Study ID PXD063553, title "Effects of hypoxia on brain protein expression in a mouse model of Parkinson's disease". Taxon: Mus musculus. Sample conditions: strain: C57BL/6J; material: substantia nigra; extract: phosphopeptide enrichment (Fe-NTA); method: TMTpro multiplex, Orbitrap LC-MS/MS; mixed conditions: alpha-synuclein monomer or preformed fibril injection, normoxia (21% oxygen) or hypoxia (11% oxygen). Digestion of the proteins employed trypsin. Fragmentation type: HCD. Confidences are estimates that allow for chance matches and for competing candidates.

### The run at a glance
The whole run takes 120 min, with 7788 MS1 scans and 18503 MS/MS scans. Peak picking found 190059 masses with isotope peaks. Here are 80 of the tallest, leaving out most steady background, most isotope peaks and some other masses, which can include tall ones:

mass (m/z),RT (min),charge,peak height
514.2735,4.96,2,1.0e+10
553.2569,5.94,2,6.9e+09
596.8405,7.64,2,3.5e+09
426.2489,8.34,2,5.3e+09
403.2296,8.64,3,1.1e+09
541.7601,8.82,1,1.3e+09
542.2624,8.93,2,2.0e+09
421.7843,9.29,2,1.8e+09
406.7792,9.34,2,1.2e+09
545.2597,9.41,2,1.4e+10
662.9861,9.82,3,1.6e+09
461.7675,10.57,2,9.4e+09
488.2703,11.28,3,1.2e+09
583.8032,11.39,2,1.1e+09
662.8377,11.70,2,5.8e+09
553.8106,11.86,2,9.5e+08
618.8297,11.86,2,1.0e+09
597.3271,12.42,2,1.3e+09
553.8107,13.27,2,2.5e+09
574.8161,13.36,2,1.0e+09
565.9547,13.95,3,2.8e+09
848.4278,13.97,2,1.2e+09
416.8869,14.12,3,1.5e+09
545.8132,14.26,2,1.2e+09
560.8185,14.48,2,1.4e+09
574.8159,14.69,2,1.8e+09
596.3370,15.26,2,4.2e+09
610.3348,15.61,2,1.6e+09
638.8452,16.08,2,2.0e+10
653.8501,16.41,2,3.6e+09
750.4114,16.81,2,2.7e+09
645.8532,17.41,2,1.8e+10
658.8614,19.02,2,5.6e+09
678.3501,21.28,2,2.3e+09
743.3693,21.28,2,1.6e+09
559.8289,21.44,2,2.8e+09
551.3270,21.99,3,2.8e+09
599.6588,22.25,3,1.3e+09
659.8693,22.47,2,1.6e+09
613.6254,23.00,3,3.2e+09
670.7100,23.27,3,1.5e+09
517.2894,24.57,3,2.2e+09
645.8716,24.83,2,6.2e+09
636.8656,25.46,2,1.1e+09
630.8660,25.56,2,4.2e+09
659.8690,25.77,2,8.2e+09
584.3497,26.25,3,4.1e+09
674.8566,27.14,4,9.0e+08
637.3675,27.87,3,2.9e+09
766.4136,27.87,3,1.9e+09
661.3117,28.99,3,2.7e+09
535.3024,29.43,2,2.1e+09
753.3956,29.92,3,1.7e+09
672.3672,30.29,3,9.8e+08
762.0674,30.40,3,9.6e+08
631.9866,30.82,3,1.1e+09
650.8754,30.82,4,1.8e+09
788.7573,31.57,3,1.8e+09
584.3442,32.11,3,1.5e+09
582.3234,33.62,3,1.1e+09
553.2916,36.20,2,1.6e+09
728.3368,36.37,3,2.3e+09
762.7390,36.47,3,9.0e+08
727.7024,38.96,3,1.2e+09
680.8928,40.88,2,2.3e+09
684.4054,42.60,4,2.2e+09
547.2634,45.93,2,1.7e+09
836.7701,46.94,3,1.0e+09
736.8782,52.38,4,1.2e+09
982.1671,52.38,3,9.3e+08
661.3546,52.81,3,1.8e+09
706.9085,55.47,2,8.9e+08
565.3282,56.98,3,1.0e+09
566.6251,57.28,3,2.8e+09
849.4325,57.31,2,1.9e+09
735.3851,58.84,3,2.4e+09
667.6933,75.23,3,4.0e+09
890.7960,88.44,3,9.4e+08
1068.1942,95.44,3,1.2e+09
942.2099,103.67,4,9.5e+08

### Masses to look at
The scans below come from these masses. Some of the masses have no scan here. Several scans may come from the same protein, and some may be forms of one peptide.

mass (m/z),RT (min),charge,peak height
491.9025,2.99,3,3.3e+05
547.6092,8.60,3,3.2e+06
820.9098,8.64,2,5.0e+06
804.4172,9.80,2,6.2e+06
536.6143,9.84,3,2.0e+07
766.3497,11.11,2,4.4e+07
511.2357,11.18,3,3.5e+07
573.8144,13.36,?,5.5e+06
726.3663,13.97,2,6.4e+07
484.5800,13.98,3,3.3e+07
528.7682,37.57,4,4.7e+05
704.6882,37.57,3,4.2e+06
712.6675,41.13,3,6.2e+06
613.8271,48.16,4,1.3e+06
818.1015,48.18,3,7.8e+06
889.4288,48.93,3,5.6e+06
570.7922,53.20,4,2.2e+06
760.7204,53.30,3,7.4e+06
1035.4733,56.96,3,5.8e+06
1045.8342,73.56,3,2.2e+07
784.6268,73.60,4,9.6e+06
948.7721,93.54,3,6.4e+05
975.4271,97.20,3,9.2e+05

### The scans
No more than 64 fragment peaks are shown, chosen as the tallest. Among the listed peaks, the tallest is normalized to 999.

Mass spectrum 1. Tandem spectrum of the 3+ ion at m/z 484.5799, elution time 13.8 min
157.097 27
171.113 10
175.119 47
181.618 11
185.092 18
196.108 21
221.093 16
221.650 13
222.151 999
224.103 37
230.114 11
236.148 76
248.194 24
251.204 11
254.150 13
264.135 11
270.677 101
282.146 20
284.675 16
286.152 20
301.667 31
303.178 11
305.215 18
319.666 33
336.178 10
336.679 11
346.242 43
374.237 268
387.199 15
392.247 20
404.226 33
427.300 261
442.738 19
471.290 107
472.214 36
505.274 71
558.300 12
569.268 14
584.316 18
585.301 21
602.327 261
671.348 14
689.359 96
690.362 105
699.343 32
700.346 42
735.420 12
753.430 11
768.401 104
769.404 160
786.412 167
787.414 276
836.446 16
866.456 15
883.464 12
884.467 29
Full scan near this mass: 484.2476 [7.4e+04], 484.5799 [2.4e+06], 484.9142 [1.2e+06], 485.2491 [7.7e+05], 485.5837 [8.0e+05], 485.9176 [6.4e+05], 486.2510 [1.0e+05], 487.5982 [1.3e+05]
Explained peaks: 175.119 [y1] | 303.178 [y2] | 404.226 [y3] | 505.274 [y4] | 602.327 [y5] | 301.667 [y5^2] | 689.359 [y6] | 786.412 [y7] | 883.464 [y8] | 472.214 [b1] | 569.268 [b2] | 286.152 [y2-NH3] | 387.199 [y3-NH3] | 584.316 [y5-H2O] | 585.301 [y5-NH3] | 671.348 [y6-H2O] | 336.178 [y6-H2O^2] | 768.401 [y7-H2O] | 471.290 [b2-H3PO4] | 264.135 [internal PPS-H2O] | 282.146 [internal PPS] | 305.215 [cleaved tag]
Possible sequences:
* (+304.21)-S(+79.97)PPPSPTTQR (99%)
Source protein: Dynamin-3 (Dnm3, Q8BZ98)

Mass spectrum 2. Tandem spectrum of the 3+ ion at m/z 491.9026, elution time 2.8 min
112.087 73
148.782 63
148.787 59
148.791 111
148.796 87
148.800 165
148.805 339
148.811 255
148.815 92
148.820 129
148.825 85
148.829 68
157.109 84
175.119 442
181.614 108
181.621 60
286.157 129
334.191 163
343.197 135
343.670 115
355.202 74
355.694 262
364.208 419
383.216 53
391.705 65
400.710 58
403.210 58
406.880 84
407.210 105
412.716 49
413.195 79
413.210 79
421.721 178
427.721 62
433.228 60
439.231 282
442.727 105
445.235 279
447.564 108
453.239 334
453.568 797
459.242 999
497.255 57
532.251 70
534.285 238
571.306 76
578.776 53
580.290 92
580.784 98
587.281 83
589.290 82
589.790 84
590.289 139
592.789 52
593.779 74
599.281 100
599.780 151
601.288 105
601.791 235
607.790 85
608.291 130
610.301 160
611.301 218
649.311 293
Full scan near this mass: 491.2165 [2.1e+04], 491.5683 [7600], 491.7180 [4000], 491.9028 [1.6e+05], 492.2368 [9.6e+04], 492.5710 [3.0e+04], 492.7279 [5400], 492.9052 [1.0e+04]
Explained peaks: 175.119 [y1] | 413.195 [y7^2] | 534.285 [b3] | 649.311 [b4] | 157.109 [y1-H2O] | 364.208 [y7-H3PO4^2] | 421.721 [y8-H3PO4^2] | 459.242 [precursor-H3PO4^3] | 112.087 [imm. R-NH3]
Possible sequences:
* (+304.21)-GGDDGGRGS(+79.97)RR (40%)
Source protein: Adenylate cyclase type 5 (Adcy5, P84309), if the peptide is right

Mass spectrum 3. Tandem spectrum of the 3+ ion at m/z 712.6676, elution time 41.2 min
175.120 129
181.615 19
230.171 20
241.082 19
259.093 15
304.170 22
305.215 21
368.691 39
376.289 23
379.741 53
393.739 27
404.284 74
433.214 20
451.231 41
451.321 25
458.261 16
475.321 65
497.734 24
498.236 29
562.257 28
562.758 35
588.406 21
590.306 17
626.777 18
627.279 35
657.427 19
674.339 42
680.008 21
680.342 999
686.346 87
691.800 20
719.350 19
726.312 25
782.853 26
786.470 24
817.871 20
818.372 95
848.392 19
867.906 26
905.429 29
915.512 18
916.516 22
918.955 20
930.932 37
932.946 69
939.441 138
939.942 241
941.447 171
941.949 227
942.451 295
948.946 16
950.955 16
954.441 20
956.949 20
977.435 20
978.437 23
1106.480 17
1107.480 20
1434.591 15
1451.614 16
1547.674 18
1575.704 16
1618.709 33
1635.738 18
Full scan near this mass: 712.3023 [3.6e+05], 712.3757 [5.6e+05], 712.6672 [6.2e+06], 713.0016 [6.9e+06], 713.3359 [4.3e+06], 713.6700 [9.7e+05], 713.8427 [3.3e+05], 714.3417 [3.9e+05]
Explained peaks: 175.120 [y1] | 451.231 [y3] | 304.170 [y4^2] | 368.691 [y5^2] | 433.214 [y6^2] | 497.734 [y7^2] | 562.257 [y8^2] | 626.777 [y9^2] | 404.284 [b1] | 475.321 [b2] | 588.406 [b3] | 590.306 [y4-NH3] | 719.350 [y5-NH3] | 848.392 [y6-NH3] | 977.435 [y7-NH3] | 1106.480 [y8-NH3] | 817.871 [y13-H3PO4^2] | 657.427 [b4-H3PO4] | 786.470 [b5-H3PO4] | 915.512 [b6-H3PO4] | 376.289 [a1] | 680.008 [precursor-H3PO4^3] | 305.215 [cleaved tag] | 498.236 [y7^2 iso1] | 562.758 [y8^2 iso1] | 978.437 [y7-NH3 iso1] | 1107.480 [y8-NH3 iso1]
Possible sequences:
* (+304.21)-VALS(+79.97)EEEEEERFER (99%)
Source protein: Islet cell autoantigen 1-like protein (Ica1l, Q3TY65)

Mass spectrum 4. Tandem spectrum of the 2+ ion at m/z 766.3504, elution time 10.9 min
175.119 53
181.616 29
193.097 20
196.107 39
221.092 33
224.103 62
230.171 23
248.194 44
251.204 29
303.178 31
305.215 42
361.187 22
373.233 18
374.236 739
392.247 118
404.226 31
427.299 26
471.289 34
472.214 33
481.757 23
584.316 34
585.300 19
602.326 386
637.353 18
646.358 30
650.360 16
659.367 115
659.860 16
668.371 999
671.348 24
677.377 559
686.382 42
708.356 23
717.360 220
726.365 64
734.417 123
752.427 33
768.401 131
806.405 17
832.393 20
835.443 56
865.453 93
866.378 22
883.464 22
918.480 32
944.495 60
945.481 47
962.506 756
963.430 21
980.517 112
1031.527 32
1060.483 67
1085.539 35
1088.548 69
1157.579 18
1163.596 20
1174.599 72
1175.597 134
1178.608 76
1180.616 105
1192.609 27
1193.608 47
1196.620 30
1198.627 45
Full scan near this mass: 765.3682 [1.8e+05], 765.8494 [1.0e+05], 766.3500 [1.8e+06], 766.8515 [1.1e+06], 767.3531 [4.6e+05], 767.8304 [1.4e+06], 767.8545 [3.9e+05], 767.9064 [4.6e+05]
Relative to scan 1, the neutral mass is about 79.97 Da heavier. The peaks in common include that scan's b1, y1, y2, y3 and y5. Moved by the same mass: scan 1's y7 to 866.378, y8 to 963.430.
Explained peaks: 175.119 [y1] | 303.178 [y2] | 404.226 [y3] | 602.326 [y5] | 866.378 [y7] | 963.430 [y8] | 1060.483 [y9] | 472.214 [b1] | 584.316 [y5-H2O] | 585.300 [y5-NH3] | 671.348 [y6-H3PO4] | 768.401 [y7-H3PO4] | 865.453 [y8-H3PO4] | 962.506 [y9-H3PO4] | 481.757 [y9-H3PO4^2] | 471.289 [b2-H3PO4] | 832.393 [b5-H3PO4] | 717.360 [precursor-H3PO4^2] | 305.215 [cleaved tag]
Possible sequences:
* (+304.21)-S(+79.97)PPPS(+79.97)PTTQR (99%)
Source protein: Dynamin-3 (Dnm3, Q8BZ98)

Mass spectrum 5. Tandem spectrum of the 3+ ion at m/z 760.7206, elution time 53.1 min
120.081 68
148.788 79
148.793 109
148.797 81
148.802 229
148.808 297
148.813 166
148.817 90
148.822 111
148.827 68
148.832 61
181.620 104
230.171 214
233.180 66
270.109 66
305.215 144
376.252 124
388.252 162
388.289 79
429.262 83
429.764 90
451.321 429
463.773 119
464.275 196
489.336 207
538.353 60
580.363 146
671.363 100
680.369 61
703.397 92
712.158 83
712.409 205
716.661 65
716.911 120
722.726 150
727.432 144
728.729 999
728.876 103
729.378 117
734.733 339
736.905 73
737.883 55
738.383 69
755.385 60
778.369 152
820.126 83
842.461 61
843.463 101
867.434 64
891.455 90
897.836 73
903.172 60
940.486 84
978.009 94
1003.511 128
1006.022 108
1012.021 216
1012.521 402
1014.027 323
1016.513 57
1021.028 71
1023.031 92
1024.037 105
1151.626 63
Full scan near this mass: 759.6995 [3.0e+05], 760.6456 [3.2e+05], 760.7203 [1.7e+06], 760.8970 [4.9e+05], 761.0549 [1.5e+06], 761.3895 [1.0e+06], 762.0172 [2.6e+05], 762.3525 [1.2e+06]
Explained peaks: 451.321 [y1] | 580.363 [y2] | 727.432 [y3] | 842.461 [y4] | 376.252 [b1] | 489.336 [b2] | 429.262 [b5^2] | 463.773 [b6-H3PO4^2] | 120.081 [imm. F] | 305.215 [cleaved tag] | 429.764 [b5^2 iso1]
Possible sequences:
* (+304.21)-ALPRDS(+79.97)LEGDDFEK(+304.21) (99%)
Source protein: Islet cell autoantigen 1-like protein (Ica1l, Q3TY65)

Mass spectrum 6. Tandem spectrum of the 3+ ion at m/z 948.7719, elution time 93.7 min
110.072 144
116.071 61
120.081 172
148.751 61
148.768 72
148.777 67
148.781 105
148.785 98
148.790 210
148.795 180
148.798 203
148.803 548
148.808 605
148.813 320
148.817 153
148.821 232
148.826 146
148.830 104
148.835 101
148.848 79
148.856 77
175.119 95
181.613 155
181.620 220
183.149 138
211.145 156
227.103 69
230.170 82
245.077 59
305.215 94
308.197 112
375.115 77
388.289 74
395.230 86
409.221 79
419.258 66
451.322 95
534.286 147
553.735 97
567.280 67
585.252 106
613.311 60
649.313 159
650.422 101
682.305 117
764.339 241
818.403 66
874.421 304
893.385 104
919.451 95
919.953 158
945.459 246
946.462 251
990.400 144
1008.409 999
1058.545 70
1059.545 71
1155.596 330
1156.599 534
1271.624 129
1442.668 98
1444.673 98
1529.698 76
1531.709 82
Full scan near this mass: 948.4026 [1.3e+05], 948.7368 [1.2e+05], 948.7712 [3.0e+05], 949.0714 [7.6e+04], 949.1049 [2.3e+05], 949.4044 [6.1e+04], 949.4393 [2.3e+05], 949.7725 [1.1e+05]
Explained peaks: 175.119 [y1] | 409.221 [y3] | 613.311 [y5] | 874.421 [y8] | 945.459 [y9] | 1058.545 [y10] | 1155.596 [y11] | 1442.668 [y14] | 1529.698 [y15] | 419.258 [b2] | 534.286 [b3] | 649.313 [b4] | 764.339 [b5] | 893.385 [b6] | 1008.409 [b7] | 990.400 [b7-H2O] | 308.197 [internal PPL] | 375.115 [internal SGDD] | 395.230 [internal PPLS] | 567.280 [internal PPLSGD] | 585.252 [internal PLSGDD] | 120.081 [imm. F] | 305.215 [cleaved tag] | 946.462 [y9 iso1] | 1059.545 [y10 iso1]
Possible sequences:
* (+304.21)-GGDDDEDPPLSGDDPLAGGFGFSFR (99%)
Source protein: Adenylate cyclase type 5 (Adcy5, P84309)

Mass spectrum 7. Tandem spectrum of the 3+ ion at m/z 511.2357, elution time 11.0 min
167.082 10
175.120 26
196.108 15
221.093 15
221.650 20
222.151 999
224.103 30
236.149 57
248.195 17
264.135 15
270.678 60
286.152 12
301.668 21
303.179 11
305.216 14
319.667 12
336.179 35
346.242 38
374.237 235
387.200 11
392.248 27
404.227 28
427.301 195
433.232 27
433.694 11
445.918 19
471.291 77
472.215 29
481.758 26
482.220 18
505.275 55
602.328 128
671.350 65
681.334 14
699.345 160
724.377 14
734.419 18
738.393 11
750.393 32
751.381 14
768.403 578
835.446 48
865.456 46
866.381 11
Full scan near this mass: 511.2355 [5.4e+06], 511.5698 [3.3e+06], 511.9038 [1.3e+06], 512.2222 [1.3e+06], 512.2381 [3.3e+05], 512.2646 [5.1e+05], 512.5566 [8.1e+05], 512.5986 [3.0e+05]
Same neutral mass as scan 4, at another charge and at about the same time. The peaks in common include that scan's b1, y1, y2, y3, y5 and y7.
Explained peaks: 175.120 [y1] | 303.179 [y2] | 404.227 [y3] | 505.275 [y4] | 602.328 [y5] | 301.668 [y5^2] | 866.381 [y7] | 433.694 [y7^2] | 482.220 [y8^2] | 472.215 [b1] | 286.152 [y2-NH3] | 387.200 [y3-NH3] | 671.350 [y6-H3PO4] | 336.179 [y6-H3PO4^2] | 768.403 [y7-H3PO4] | 865.456 [y8-H3PO4] | 433.232 [y8-H3PO4^2] | 481.758 [y9-H3PO4^2] | 471.291 [b2-H3PO4] | 305.216 [cleaved tag]
Possible sequences:
* (+304.21)-S(+79.97)PPPS(+79.97)PTTQR (99%)
Source protein: Dynamin-3 (Dnm3, Q8BZ98)

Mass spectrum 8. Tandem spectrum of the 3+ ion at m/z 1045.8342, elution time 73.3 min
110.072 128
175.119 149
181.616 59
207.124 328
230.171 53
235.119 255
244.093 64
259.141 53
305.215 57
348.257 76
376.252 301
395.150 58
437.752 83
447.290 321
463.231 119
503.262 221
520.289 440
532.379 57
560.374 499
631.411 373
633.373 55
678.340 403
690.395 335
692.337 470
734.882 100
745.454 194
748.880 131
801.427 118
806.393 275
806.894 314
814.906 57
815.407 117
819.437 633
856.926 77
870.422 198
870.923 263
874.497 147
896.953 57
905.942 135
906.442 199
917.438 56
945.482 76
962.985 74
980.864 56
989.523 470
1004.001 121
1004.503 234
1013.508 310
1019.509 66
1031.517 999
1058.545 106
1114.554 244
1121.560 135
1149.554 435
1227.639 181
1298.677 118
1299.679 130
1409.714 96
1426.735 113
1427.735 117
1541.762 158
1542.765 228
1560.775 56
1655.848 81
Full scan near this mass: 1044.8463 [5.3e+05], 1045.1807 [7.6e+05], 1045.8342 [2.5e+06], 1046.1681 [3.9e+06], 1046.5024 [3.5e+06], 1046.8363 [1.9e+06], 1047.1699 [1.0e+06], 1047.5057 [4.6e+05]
Explained peaks: 175.119 [y1] | 520.289 [y4] | 633.373 [y5] | 690.395 [y6] | 819.437 [y7] | 1031.517 [y9] | 376.252 [b1] | 447.290 [b2] | 560.374 [b3] | 631.411 [b4] | 745.454 [b5] | 874.497 [b6] | 989.523 [b7] | 1149.554 [b8] | 692.337 [b10^2] | 748.880 [b11^2] | 806.393 [b12^2] | 870.422 [b13^2] | 905.942 [b14^2] | 259.141 [y2-NH3] | 503.262 [y4-NH3] | 801.427 [y7-H2O] | 917.438 [y8-NH3] | 1013.508 [y9-H2O] | 1114.554 [y10-H3PO4] | 1227.639 [y11-H3PO4] | 1298.677 [y12-H3PO4] | 1426.735 [y13-H3PO4] | 1541.762 [y14-H3PO4] | 1004.001 [b16-H3PO4^2] | 348.257 [a1] | 532.379 [a3] | 1121.560 [a8] | 207.124 [internal PH-CO] | 235.119 [internal PH] | 244.093 [internal NE] | 395.150 [internal C(+57.02)PH] | 463.231 [internal PHID] | 110.072 [imm. H] | 305.215 [cleaved tag] | 806.894 [b12^2 iso1] | 870.923 [b13^2 iso1] | 906.442 [b14^2 iso1] | 1004.503 [b16-H3PO4^2 iso1] | 1299.679 [y12-H3PO4 iso1] | 1427.735 [y13-H3PO4 iso1] | 1542.765 [y14-H3PO4 iso1]
Possible sequences:
* (+304.21)-AALANEDC(+57.02)PHIDQALT(+79.97)PDEGLPFTR (99%)
Source protein: Isoform 2 of Voltage-gated potassium channel KCNC1 (Kcnc1, P15388-3)

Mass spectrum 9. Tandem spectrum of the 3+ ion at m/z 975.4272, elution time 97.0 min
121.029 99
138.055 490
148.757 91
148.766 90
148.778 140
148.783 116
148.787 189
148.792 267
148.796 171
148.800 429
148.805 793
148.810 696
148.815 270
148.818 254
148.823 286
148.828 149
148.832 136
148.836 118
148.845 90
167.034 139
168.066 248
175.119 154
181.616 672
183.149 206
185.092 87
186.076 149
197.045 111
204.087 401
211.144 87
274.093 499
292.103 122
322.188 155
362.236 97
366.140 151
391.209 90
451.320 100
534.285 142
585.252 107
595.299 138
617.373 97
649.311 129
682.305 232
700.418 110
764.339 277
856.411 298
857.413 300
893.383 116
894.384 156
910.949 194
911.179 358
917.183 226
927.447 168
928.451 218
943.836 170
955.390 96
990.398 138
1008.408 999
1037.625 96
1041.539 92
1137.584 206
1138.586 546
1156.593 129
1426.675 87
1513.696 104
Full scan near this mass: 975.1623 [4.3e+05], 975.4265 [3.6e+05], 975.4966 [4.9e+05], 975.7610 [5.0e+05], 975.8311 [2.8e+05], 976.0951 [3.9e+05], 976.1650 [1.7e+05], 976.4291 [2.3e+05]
Compared with scan 6, the neutral mass is about 79.97 Da heavier. Recurring here: scan 6's b3, b4, b5, b6, b7 and y1.
Explained peaks: 175.119 [y1] | 322.188 [y2] | 362.236 [b1] | 534.285 [b3] | 649.311 [b4] | 764.339 [b5] | 893.383 [b6] | 1008.408 [b7] | 391.209 [y3-H3PO4] | 595.299 [y5-H3PO4] | 856.411 [y8-H3PO4] | 927.447 [y9-H3PO4] | 1137.584 [y11-H3PO4] | 990.398 [b7-H2O] | 585.252 [internal PLSGDD] | 857.413 [y8-H3PO4 iso1]
Possible sequences:
* (+304.21)-GGDDDEDPPLSGDDPLAGGFGFS(+79.97)FR (99%)
Source protein: Adenylate cyclase type 5 (Adcy5, P84309)

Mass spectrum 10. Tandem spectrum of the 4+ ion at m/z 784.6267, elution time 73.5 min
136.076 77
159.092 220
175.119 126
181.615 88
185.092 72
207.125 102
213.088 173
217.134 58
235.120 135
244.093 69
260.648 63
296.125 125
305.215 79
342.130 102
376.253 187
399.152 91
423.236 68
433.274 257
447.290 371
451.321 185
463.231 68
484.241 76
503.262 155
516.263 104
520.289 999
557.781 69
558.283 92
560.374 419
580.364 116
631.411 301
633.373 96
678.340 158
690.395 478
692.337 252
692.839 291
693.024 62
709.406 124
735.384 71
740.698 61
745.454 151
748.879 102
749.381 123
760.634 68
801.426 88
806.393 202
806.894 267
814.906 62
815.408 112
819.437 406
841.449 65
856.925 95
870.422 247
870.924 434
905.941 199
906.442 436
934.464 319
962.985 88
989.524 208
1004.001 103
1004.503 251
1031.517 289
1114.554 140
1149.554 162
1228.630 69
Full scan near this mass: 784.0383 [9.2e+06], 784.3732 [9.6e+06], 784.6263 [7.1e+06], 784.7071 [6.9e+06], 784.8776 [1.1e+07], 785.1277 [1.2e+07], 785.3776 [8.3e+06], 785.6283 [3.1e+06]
Same neutral mass as scan 8, in a different charge state and at about the same time. Recurring here: that scan's b13^2, b14^2, y1, y4, y5, y6, y7 and y9.
Explained peaks: 175.119 [y1] | 423.236 [y3] | 520.289 [y4] | 260.648 [y4^2] | 633.373 [y5] | 690.395 [y6] | 819.437 [y7] | 934.464 [y8] | 1031.517 [y9] | 516.263 [y9^2] | 376.253 [b1] | 447.290 [b2] | 560.374 [b3] | 631.411 [b4] | 745.454 [b5] | 989.524 [b7] | 1149.554 [b8] | 692.337 [b10^2] | 748.879 [b11^2] | 806.393 [b12^2] | 870.422 [b13^2] | 905.941 [b14^2] | 503.262 [y4-NH3] | 801.426 [y7-H2O] | 1114.554 [y10-H3PO4] | 557.781 [y10-H3PO4^2] | 1004.001 [b16-H3PO4^2] | 185.092 [internal PD-CO] | 207.125 [internal PH-CO] | 213.088 [internal PD] | 235.120 [internal PH] | 244.093 [internal NE] | 342.130 [internal PDE] | 399.152 [internal PDEG] | 463.231 [internal PHID] | 305.215 [cleaved tag] | 558.283 [y10-H3PO4^2 iso1] | 692.839 [b10^2 iso1] | 749.381 [b11^2 iso1] | 806.894 [b12^2 iso1] | 870.924 [b13^2 iso1]
Possible sequences:
* (+304.21)-AALANEDC(+57.02)PHIDQALT(+79.97)PDEGLPFTR (99%)
Source protein: Isoform 2 of Voltage-gated potassium channel KCNC1 (Kcnc1, P15388-3)

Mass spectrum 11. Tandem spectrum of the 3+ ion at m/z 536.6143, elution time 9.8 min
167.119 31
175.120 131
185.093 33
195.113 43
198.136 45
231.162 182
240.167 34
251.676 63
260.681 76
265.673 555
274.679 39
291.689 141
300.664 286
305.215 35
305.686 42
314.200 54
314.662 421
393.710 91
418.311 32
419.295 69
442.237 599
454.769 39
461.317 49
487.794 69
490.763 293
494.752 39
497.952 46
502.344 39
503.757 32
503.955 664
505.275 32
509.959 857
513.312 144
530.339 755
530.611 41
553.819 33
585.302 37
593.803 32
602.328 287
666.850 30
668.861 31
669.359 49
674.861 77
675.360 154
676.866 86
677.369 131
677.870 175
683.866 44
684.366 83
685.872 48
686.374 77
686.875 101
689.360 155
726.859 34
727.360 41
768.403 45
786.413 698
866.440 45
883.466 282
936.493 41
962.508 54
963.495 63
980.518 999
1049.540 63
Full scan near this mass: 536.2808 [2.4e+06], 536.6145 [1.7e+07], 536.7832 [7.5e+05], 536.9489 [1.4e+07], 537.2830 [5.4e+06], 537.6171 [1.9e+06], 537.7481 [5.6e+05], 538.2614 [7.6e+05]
Against scan 7, the neutral mass is about 76.14 Da heavier. The peaks in common include scan 7's y1, y4 and y5.
Explained peaks: 175.120 [y1] | 505.275 [y4] | 602.328 [y5] | 689.360 [y6] | 786.413 [y7] | 393.710 [y7^2] | 883.466 [y8] | 442.237 [y8^2] | 980.518 [y9] | 490.763 [y9^2] | 461.317 [b1] | 231.162 [b1^2] | 314.662 [b2^2] | 503.757 [b6^2] | 585.302 [y5-NH3] | 768.403 [y7-H2O] | 866.440 [y8-NH3] | 962.508 [y9-H2O] | 963.495 [y9-NH3] | 1049.540 [y10-H3PO4] | 530.339 [b2-H3PO4] | 265.673 [b2-H3PO4^2] | 314.200 [b3-H3PO4^2] | 454.769 [b6-H3PO4^2] | 494.752 [b6-H2O^2] | 553.819 [b8-H3PO4^2] | 593.803 [b8-H2O^2] | 503.955 [precursor-H3PO4^3] | 530.611 [precursor-H2O^3] | 167.119 [internal PP-CO] | 185.093 [internal PS] | 195.113 [internal PP] | 305.215 [cleaved tag]
Possible sequences:
* (+304.21)-RS(+79.97)PPPSPTTQR (99%)
Source protein: Dynamin-3 (Dnm3, Q8BZ98)

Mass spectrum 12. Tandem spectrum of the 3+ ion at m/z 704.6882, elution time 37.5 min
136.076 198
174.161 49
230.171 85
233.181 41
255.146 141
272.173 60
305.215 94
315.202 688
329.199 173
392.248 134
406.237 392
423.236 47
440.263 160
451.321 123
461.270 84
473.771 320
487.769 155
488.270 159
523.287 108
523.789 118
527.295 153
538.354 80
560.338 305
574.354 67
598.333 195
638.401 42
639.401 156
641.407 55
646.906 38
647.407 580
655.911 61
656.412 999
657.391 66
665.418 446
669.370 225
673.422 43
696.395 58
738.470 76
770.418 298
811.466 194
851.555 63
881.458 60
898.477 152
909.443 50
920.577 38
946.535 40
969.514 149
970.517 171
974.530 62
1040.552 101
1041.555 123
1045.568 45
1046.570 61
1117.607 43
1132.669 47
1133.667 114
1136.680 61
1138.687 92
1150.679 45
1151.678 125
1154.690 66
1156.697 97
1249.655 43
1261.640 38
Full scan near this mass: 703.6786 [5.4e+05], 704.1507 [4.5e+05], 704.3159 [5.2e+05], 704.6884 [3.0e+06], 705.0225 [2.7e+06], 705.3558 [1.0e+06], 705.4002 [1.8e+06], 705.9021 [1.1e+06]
Explained peaks: 272.173 [y2] | 440.263 [y4] | 527.295 [y5] | 598.333 [y6] | 669.370 [y7] | 770.418 [y8] | 898.477 [y9] | 969.514 [y10] | 1040.552 [y11] | 392.248 [b1] | 909.443 [b6] | 255.146 [y2-NH3] | 423.236 [y4-NH3] | 881.458 [y9-NH3] | 560.338 [b3-H3PO4] | 657.391 [b4-H3PO4] | 811.466 [b6-H3PO4] | 974.530 [b7-H3PO4] | 1045.568 [b8-H3PO4] | 136.076 [imm. Y] | 305.215 [cleaved tag] | 970.517 [y10 iso1] | 1041.555 [y11 iso1]
Possible sequences:
* (+304.21)-SVS(+79.97)PPGYAAQTAASPAPR (99%)
Source protein: Adenylate cyclase type 5 (Adcy5, P84309)

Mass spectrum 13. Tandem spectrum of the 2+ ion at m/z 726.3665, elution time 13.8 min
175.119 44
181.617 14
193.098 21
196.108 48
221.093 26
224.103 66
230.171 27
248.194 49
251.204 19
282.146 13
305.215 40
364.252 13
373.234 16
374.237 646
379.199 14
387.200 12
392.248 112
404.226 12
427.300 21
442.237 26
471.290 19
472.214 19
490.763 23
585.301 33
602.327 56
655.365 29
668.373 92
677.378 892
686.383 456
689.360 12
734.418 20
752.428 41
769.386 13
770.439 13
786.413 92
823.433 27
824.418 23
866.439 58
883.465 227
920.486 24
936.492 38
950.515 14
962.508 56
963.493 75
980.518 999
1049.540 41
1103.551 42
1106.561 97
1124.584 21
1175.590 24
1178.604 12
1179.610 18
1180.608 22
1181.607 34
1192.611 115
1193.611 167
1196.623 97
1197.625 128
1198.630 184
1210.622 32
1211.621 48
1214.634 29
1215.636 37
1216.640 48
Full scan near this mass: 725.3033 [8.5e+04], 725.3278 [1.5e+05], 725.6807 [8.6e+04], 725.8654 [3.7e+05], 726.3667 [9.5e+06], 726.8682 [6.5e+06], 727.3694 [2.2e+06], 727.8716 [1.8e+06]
Same neutral mass as scan 1, in a different charge state and at about the same time. Recurring here: scan 1's b1, y1, y3, y5, y6, y7 and y8.
Explained peaks: 175.119 [y1] | 404.226 [y3] | 602.327 [y5] | 689.360 [y6] | 786.413 [y7] | 883.465 [y8] | 442.237 [y8^2] | 980.518 [y9] | 490.763 [y9^2] | 472.214 [b1] | 387.200 [y3-NH3] | 585.301 [y5-NH3] | 769.386 [y7-NH3] | 866.439 [y8-NH3] | 962.508 [y9-H2O] | 963.493 [y9-NH3] | 471.290 [b2-H3PO4] | 752.428 [b5-H3PO4] | 677.378 [precursor-H3PO4^2] | 282.146 [internal PPS] | 379.199 [internal PPPS] | 305.215 [cleaved tag]
Possible sequences:
* (+304.21)-S(+79.97)PPPSPTTQR (99%)
Source protein: Dynamin-3 (Dnm3, Q8BZ98)

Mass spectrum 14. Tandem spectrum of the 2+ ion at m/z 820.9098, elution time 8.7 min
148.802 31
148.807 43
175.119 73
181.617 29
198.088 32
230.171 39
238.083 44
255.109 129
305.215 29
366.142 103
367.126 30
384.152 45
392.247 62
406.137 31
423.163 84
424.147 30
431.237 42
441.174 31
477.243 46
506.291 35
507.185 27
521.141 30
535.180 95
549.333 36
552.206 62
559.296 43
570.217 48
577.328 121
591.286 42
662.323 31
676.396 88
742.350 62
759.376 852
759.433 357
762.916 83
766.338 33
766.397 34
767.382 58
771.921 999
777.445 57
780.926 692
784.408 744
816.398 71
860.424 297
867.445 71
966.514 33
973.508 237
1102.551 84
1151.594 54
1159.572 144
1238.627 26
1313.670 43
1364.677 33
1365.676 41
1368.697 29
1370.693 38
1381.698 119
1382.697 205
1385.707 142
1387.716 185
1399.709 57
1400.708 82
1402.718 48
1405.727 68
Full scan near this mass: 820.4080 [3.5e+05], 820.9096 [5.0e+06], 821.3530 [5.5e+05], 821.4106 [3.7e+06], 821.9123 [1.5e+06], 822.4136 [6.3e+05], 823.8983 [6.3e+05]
Explained peaks: 175.119 [y1] | 431.237 [y3] | 559.296 [y4] | 784.408 [y6] | 392.247 [b1] | 506.291 [b3] | 577.328 [b4] | 676.396 [b5] | 767.382 [y6-NH3] | 867.445 [y7-H3PO4] | 966.514 [y8-H3PO4] | 1151.594 [y11-H3PO4] | 759.433 [b6-H3PO4] | 549.333 [a4] | 771.921 [precursor-H3PO4^2] | 305.215 [cleaved tag]
Possible sequences:
* (+304.21)-SGGAVT(+79.97)PQQQQR (99%)
Source protein: Adenylate cyclase type 5 (Adcy5, P84309)

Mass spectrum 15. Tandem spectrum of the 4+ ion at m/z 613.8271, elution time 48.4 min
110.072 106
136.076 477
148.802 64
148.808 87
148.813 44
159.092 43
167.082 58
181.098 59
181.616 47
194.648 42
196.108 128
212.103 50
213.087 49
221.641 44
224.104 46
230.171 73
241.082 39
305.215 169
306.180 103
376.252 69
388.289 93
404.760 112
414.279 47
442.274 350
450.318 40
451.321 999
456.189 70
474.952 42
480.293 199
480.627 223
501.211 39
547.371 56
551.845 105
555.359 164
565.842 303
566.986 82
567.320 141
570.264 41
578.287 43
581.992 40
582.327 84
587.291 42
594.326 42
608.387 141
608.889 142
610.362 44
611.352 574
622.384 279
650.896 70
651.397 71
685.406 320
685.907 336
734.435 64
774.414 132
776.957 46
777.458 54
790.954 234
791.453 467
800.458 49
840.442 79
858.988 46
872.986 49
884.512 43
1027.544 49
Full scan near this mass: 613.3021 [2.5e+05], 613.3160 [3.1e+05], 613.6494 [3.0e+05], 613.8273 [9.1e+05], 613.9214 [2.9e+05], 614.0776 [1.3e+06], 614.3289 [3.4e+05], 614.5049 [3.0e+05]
Explained peaks: 451.321 [y1] | 611.352 [y2] | 306.180 [y2^2] | 774.414 [y3] | 442.274 [b1] | 221.641 [b1^2] | 555.359 [b2] | 404.760 [b4^2] | 565.842 [b7^2] | 622.384 [b8^2] | 650.896 [b9^2] | 594.326 [y2-NH3] | 685.406 [b10-H3PO4^2] | 790.954 [b12-H3PO4^2] | 414.279 [a1] | 212.103 [internal PN] | 110.072 [imm. H] | 136.076 [imm. Y] | 305.215 [cleaved tag] | 651.397 [b9^2 iso1] | 685.907 [b10-H3PO4^2 iso1]
Possible sequences:
* (+304.21)-HIPRPPQLGS(+79.97)PNYC(+57.02)K(+304.21) (99%)
Source protein: Isoform 2 of Voltage-gated potassium channel KCNC1 (Kcnc1, P15388-3) (or a close relative)

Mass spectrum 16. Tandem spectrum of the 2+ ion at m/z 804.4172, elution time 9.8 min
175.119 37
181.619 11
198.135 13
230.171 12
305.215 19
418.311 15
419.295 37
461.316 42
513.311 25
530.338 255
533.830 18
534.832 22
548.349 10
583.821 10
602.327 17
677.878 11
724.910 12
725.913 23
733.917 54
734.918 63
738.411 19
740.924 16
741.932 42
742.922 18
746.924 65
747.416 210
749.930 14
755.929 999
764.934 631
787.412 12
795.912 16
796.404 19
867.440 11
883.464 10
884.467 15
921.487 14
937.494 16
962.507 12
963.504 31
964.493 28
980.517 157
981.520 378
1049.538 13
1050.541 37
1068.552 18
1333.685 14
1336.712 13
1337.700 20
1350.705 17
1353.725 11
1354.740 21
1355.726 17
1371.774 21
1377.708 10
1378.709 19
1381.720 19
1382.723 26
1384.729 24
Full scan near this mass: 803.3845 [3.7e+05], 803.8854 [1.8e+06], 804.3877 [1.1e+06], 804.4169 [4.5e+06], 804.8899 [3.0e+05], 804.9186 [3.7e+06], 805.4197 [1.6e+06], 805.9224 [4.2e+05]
The same neutral mass as scan 11, in a different charge state and at about the same time. Shared peaks include that scan's b1, y1, y5, y8 and y9.
Explained peaks: 175.119 [y1] | 602.327 [y5] | 883.464 [y8] | 980.517 [y9] | 461.316 [b1] | 962.507 [y9-H2O] | 1049.538 [y10-H3PO4] | 530.338 [b2-H3PO4] | 305.215 [cleaved tag]
Possible sequences:
* (+304.21)-RS(+79.97)PPPSPTTQR (99%)
Source protein: Dynamin-3 (Dnm3, Q8BZ98)

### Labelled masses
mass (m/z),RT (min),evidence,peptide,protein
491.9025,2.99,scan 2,(+304.21)-GGDDGGRGS(+79.97)RR (only a guess),"Adcy5, if the peptide is right"
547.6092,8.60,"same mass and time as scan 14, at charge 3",(+304.21)-SGGAVT(+79.97)PQQQQR,Adcy5
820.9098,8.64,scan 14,(+304.21)-SGGAVT(+79.97)PQQQQR,Adcy5
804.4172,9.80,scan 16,(+304.21)-RS(+79.97)PPPSPTTQR,Dnm3
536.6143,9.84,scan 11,(+304.21)-RS(+79.97)PPPSPTTQR,Dnm3
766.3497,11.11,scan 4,(+304.21)-S(+79.97)PPPS(+79.97)PTTQR,Dnm3
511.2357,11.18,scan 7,(+304.21)-S(+79.97)PPPS(+79.97)PTTQR,Dnm3
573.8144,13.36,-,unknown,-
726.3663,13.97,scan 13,(+304.21)-S(+79.97)PPPSPTTQR,Dnm3
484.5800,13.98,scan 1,(+304.21)-S(+79.97)PPPSPTTQR,Dnm3
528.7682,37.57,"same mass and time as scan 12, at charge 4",(+304.21)-SVS(+79.97)PPGYAAQTAASPAPR,Adcy5
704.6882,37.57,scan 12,(+304.21)-SVS(+79.97)PPGYAAQTAASPAPR,Adcy5
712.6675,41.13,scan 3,(+304.21)-VALS(+79.97)EEEEEERFER,Ica1l
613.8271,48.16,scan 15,(+304.21)-HIPRPPQLGS(+79.97)PNYC(+57.02)K(+304.21),Kcnc1 (or a close relative)
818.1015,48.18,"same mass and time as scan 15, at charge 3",(+304.21)-HIPRPPQLGS(+79.97)PNYC(+57.02)K(+304.21),Kcnc1 (or a close relative)
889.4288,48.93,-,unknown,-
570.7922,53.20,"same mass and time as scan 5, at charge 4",(+304.21)-ALPRDS(+79.97)LEGDDFEK(+304.21),Ica1l
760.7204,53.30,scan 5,(+304.21)-ALPRDS(+79.97)LEGDDFEK(+304.21),Ica1l
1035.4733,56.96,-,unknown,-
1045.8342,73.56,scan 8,(+304.21)-AALANEDC(+57.02)PHIDQALT(+79.97)PDEGLPFTR,Kcnc1
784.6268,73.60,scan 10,(+304.21)-AALANEDC(+57.02)PHIDQALT(+79.97)PDEGLPFTR,Kcnc1
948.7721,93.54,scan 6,(+304.21)-GGDDDEDPPLSGDDPLAGGFGFSFR,Adcy5
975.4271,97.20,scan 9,(+304.21)-GGDDDEDPPLSGDDPLAGGFGFS(+79.97)FR,Adcy5

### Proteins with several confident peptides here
- Scans 1, 4, 7, 11, 13 and 16: 2 peptides of Dynamin-3 (Dnm3, Q8BZ98). These scans cover residues 762-772 of its 863 residues.
- Scans 3 and 5: 2 peptides of Islet cell autoantigen 1-like protein (Ica1l, Q3TY65). These scans cover residues 291-304 and 311-324 of its 431 residues.
- Scans 6, 9, 12 and 14: 3 peptides of Adenylate cyclase type 5 (Adcy5, P84309). These scans cover residues 6-23, 57-68 and 75-99 of its 1262 residues. Scan 2 may belong here too.
- Scans 8, 10 and 15: 2 peptides of Isoform 2 of Voltage-gated potassium channel KCNC1 (Kcnc1, P15388-3). These scans cover residues 459-473 and 512-536 of its 585 residues. 1 of the peptides could also come from a close relative.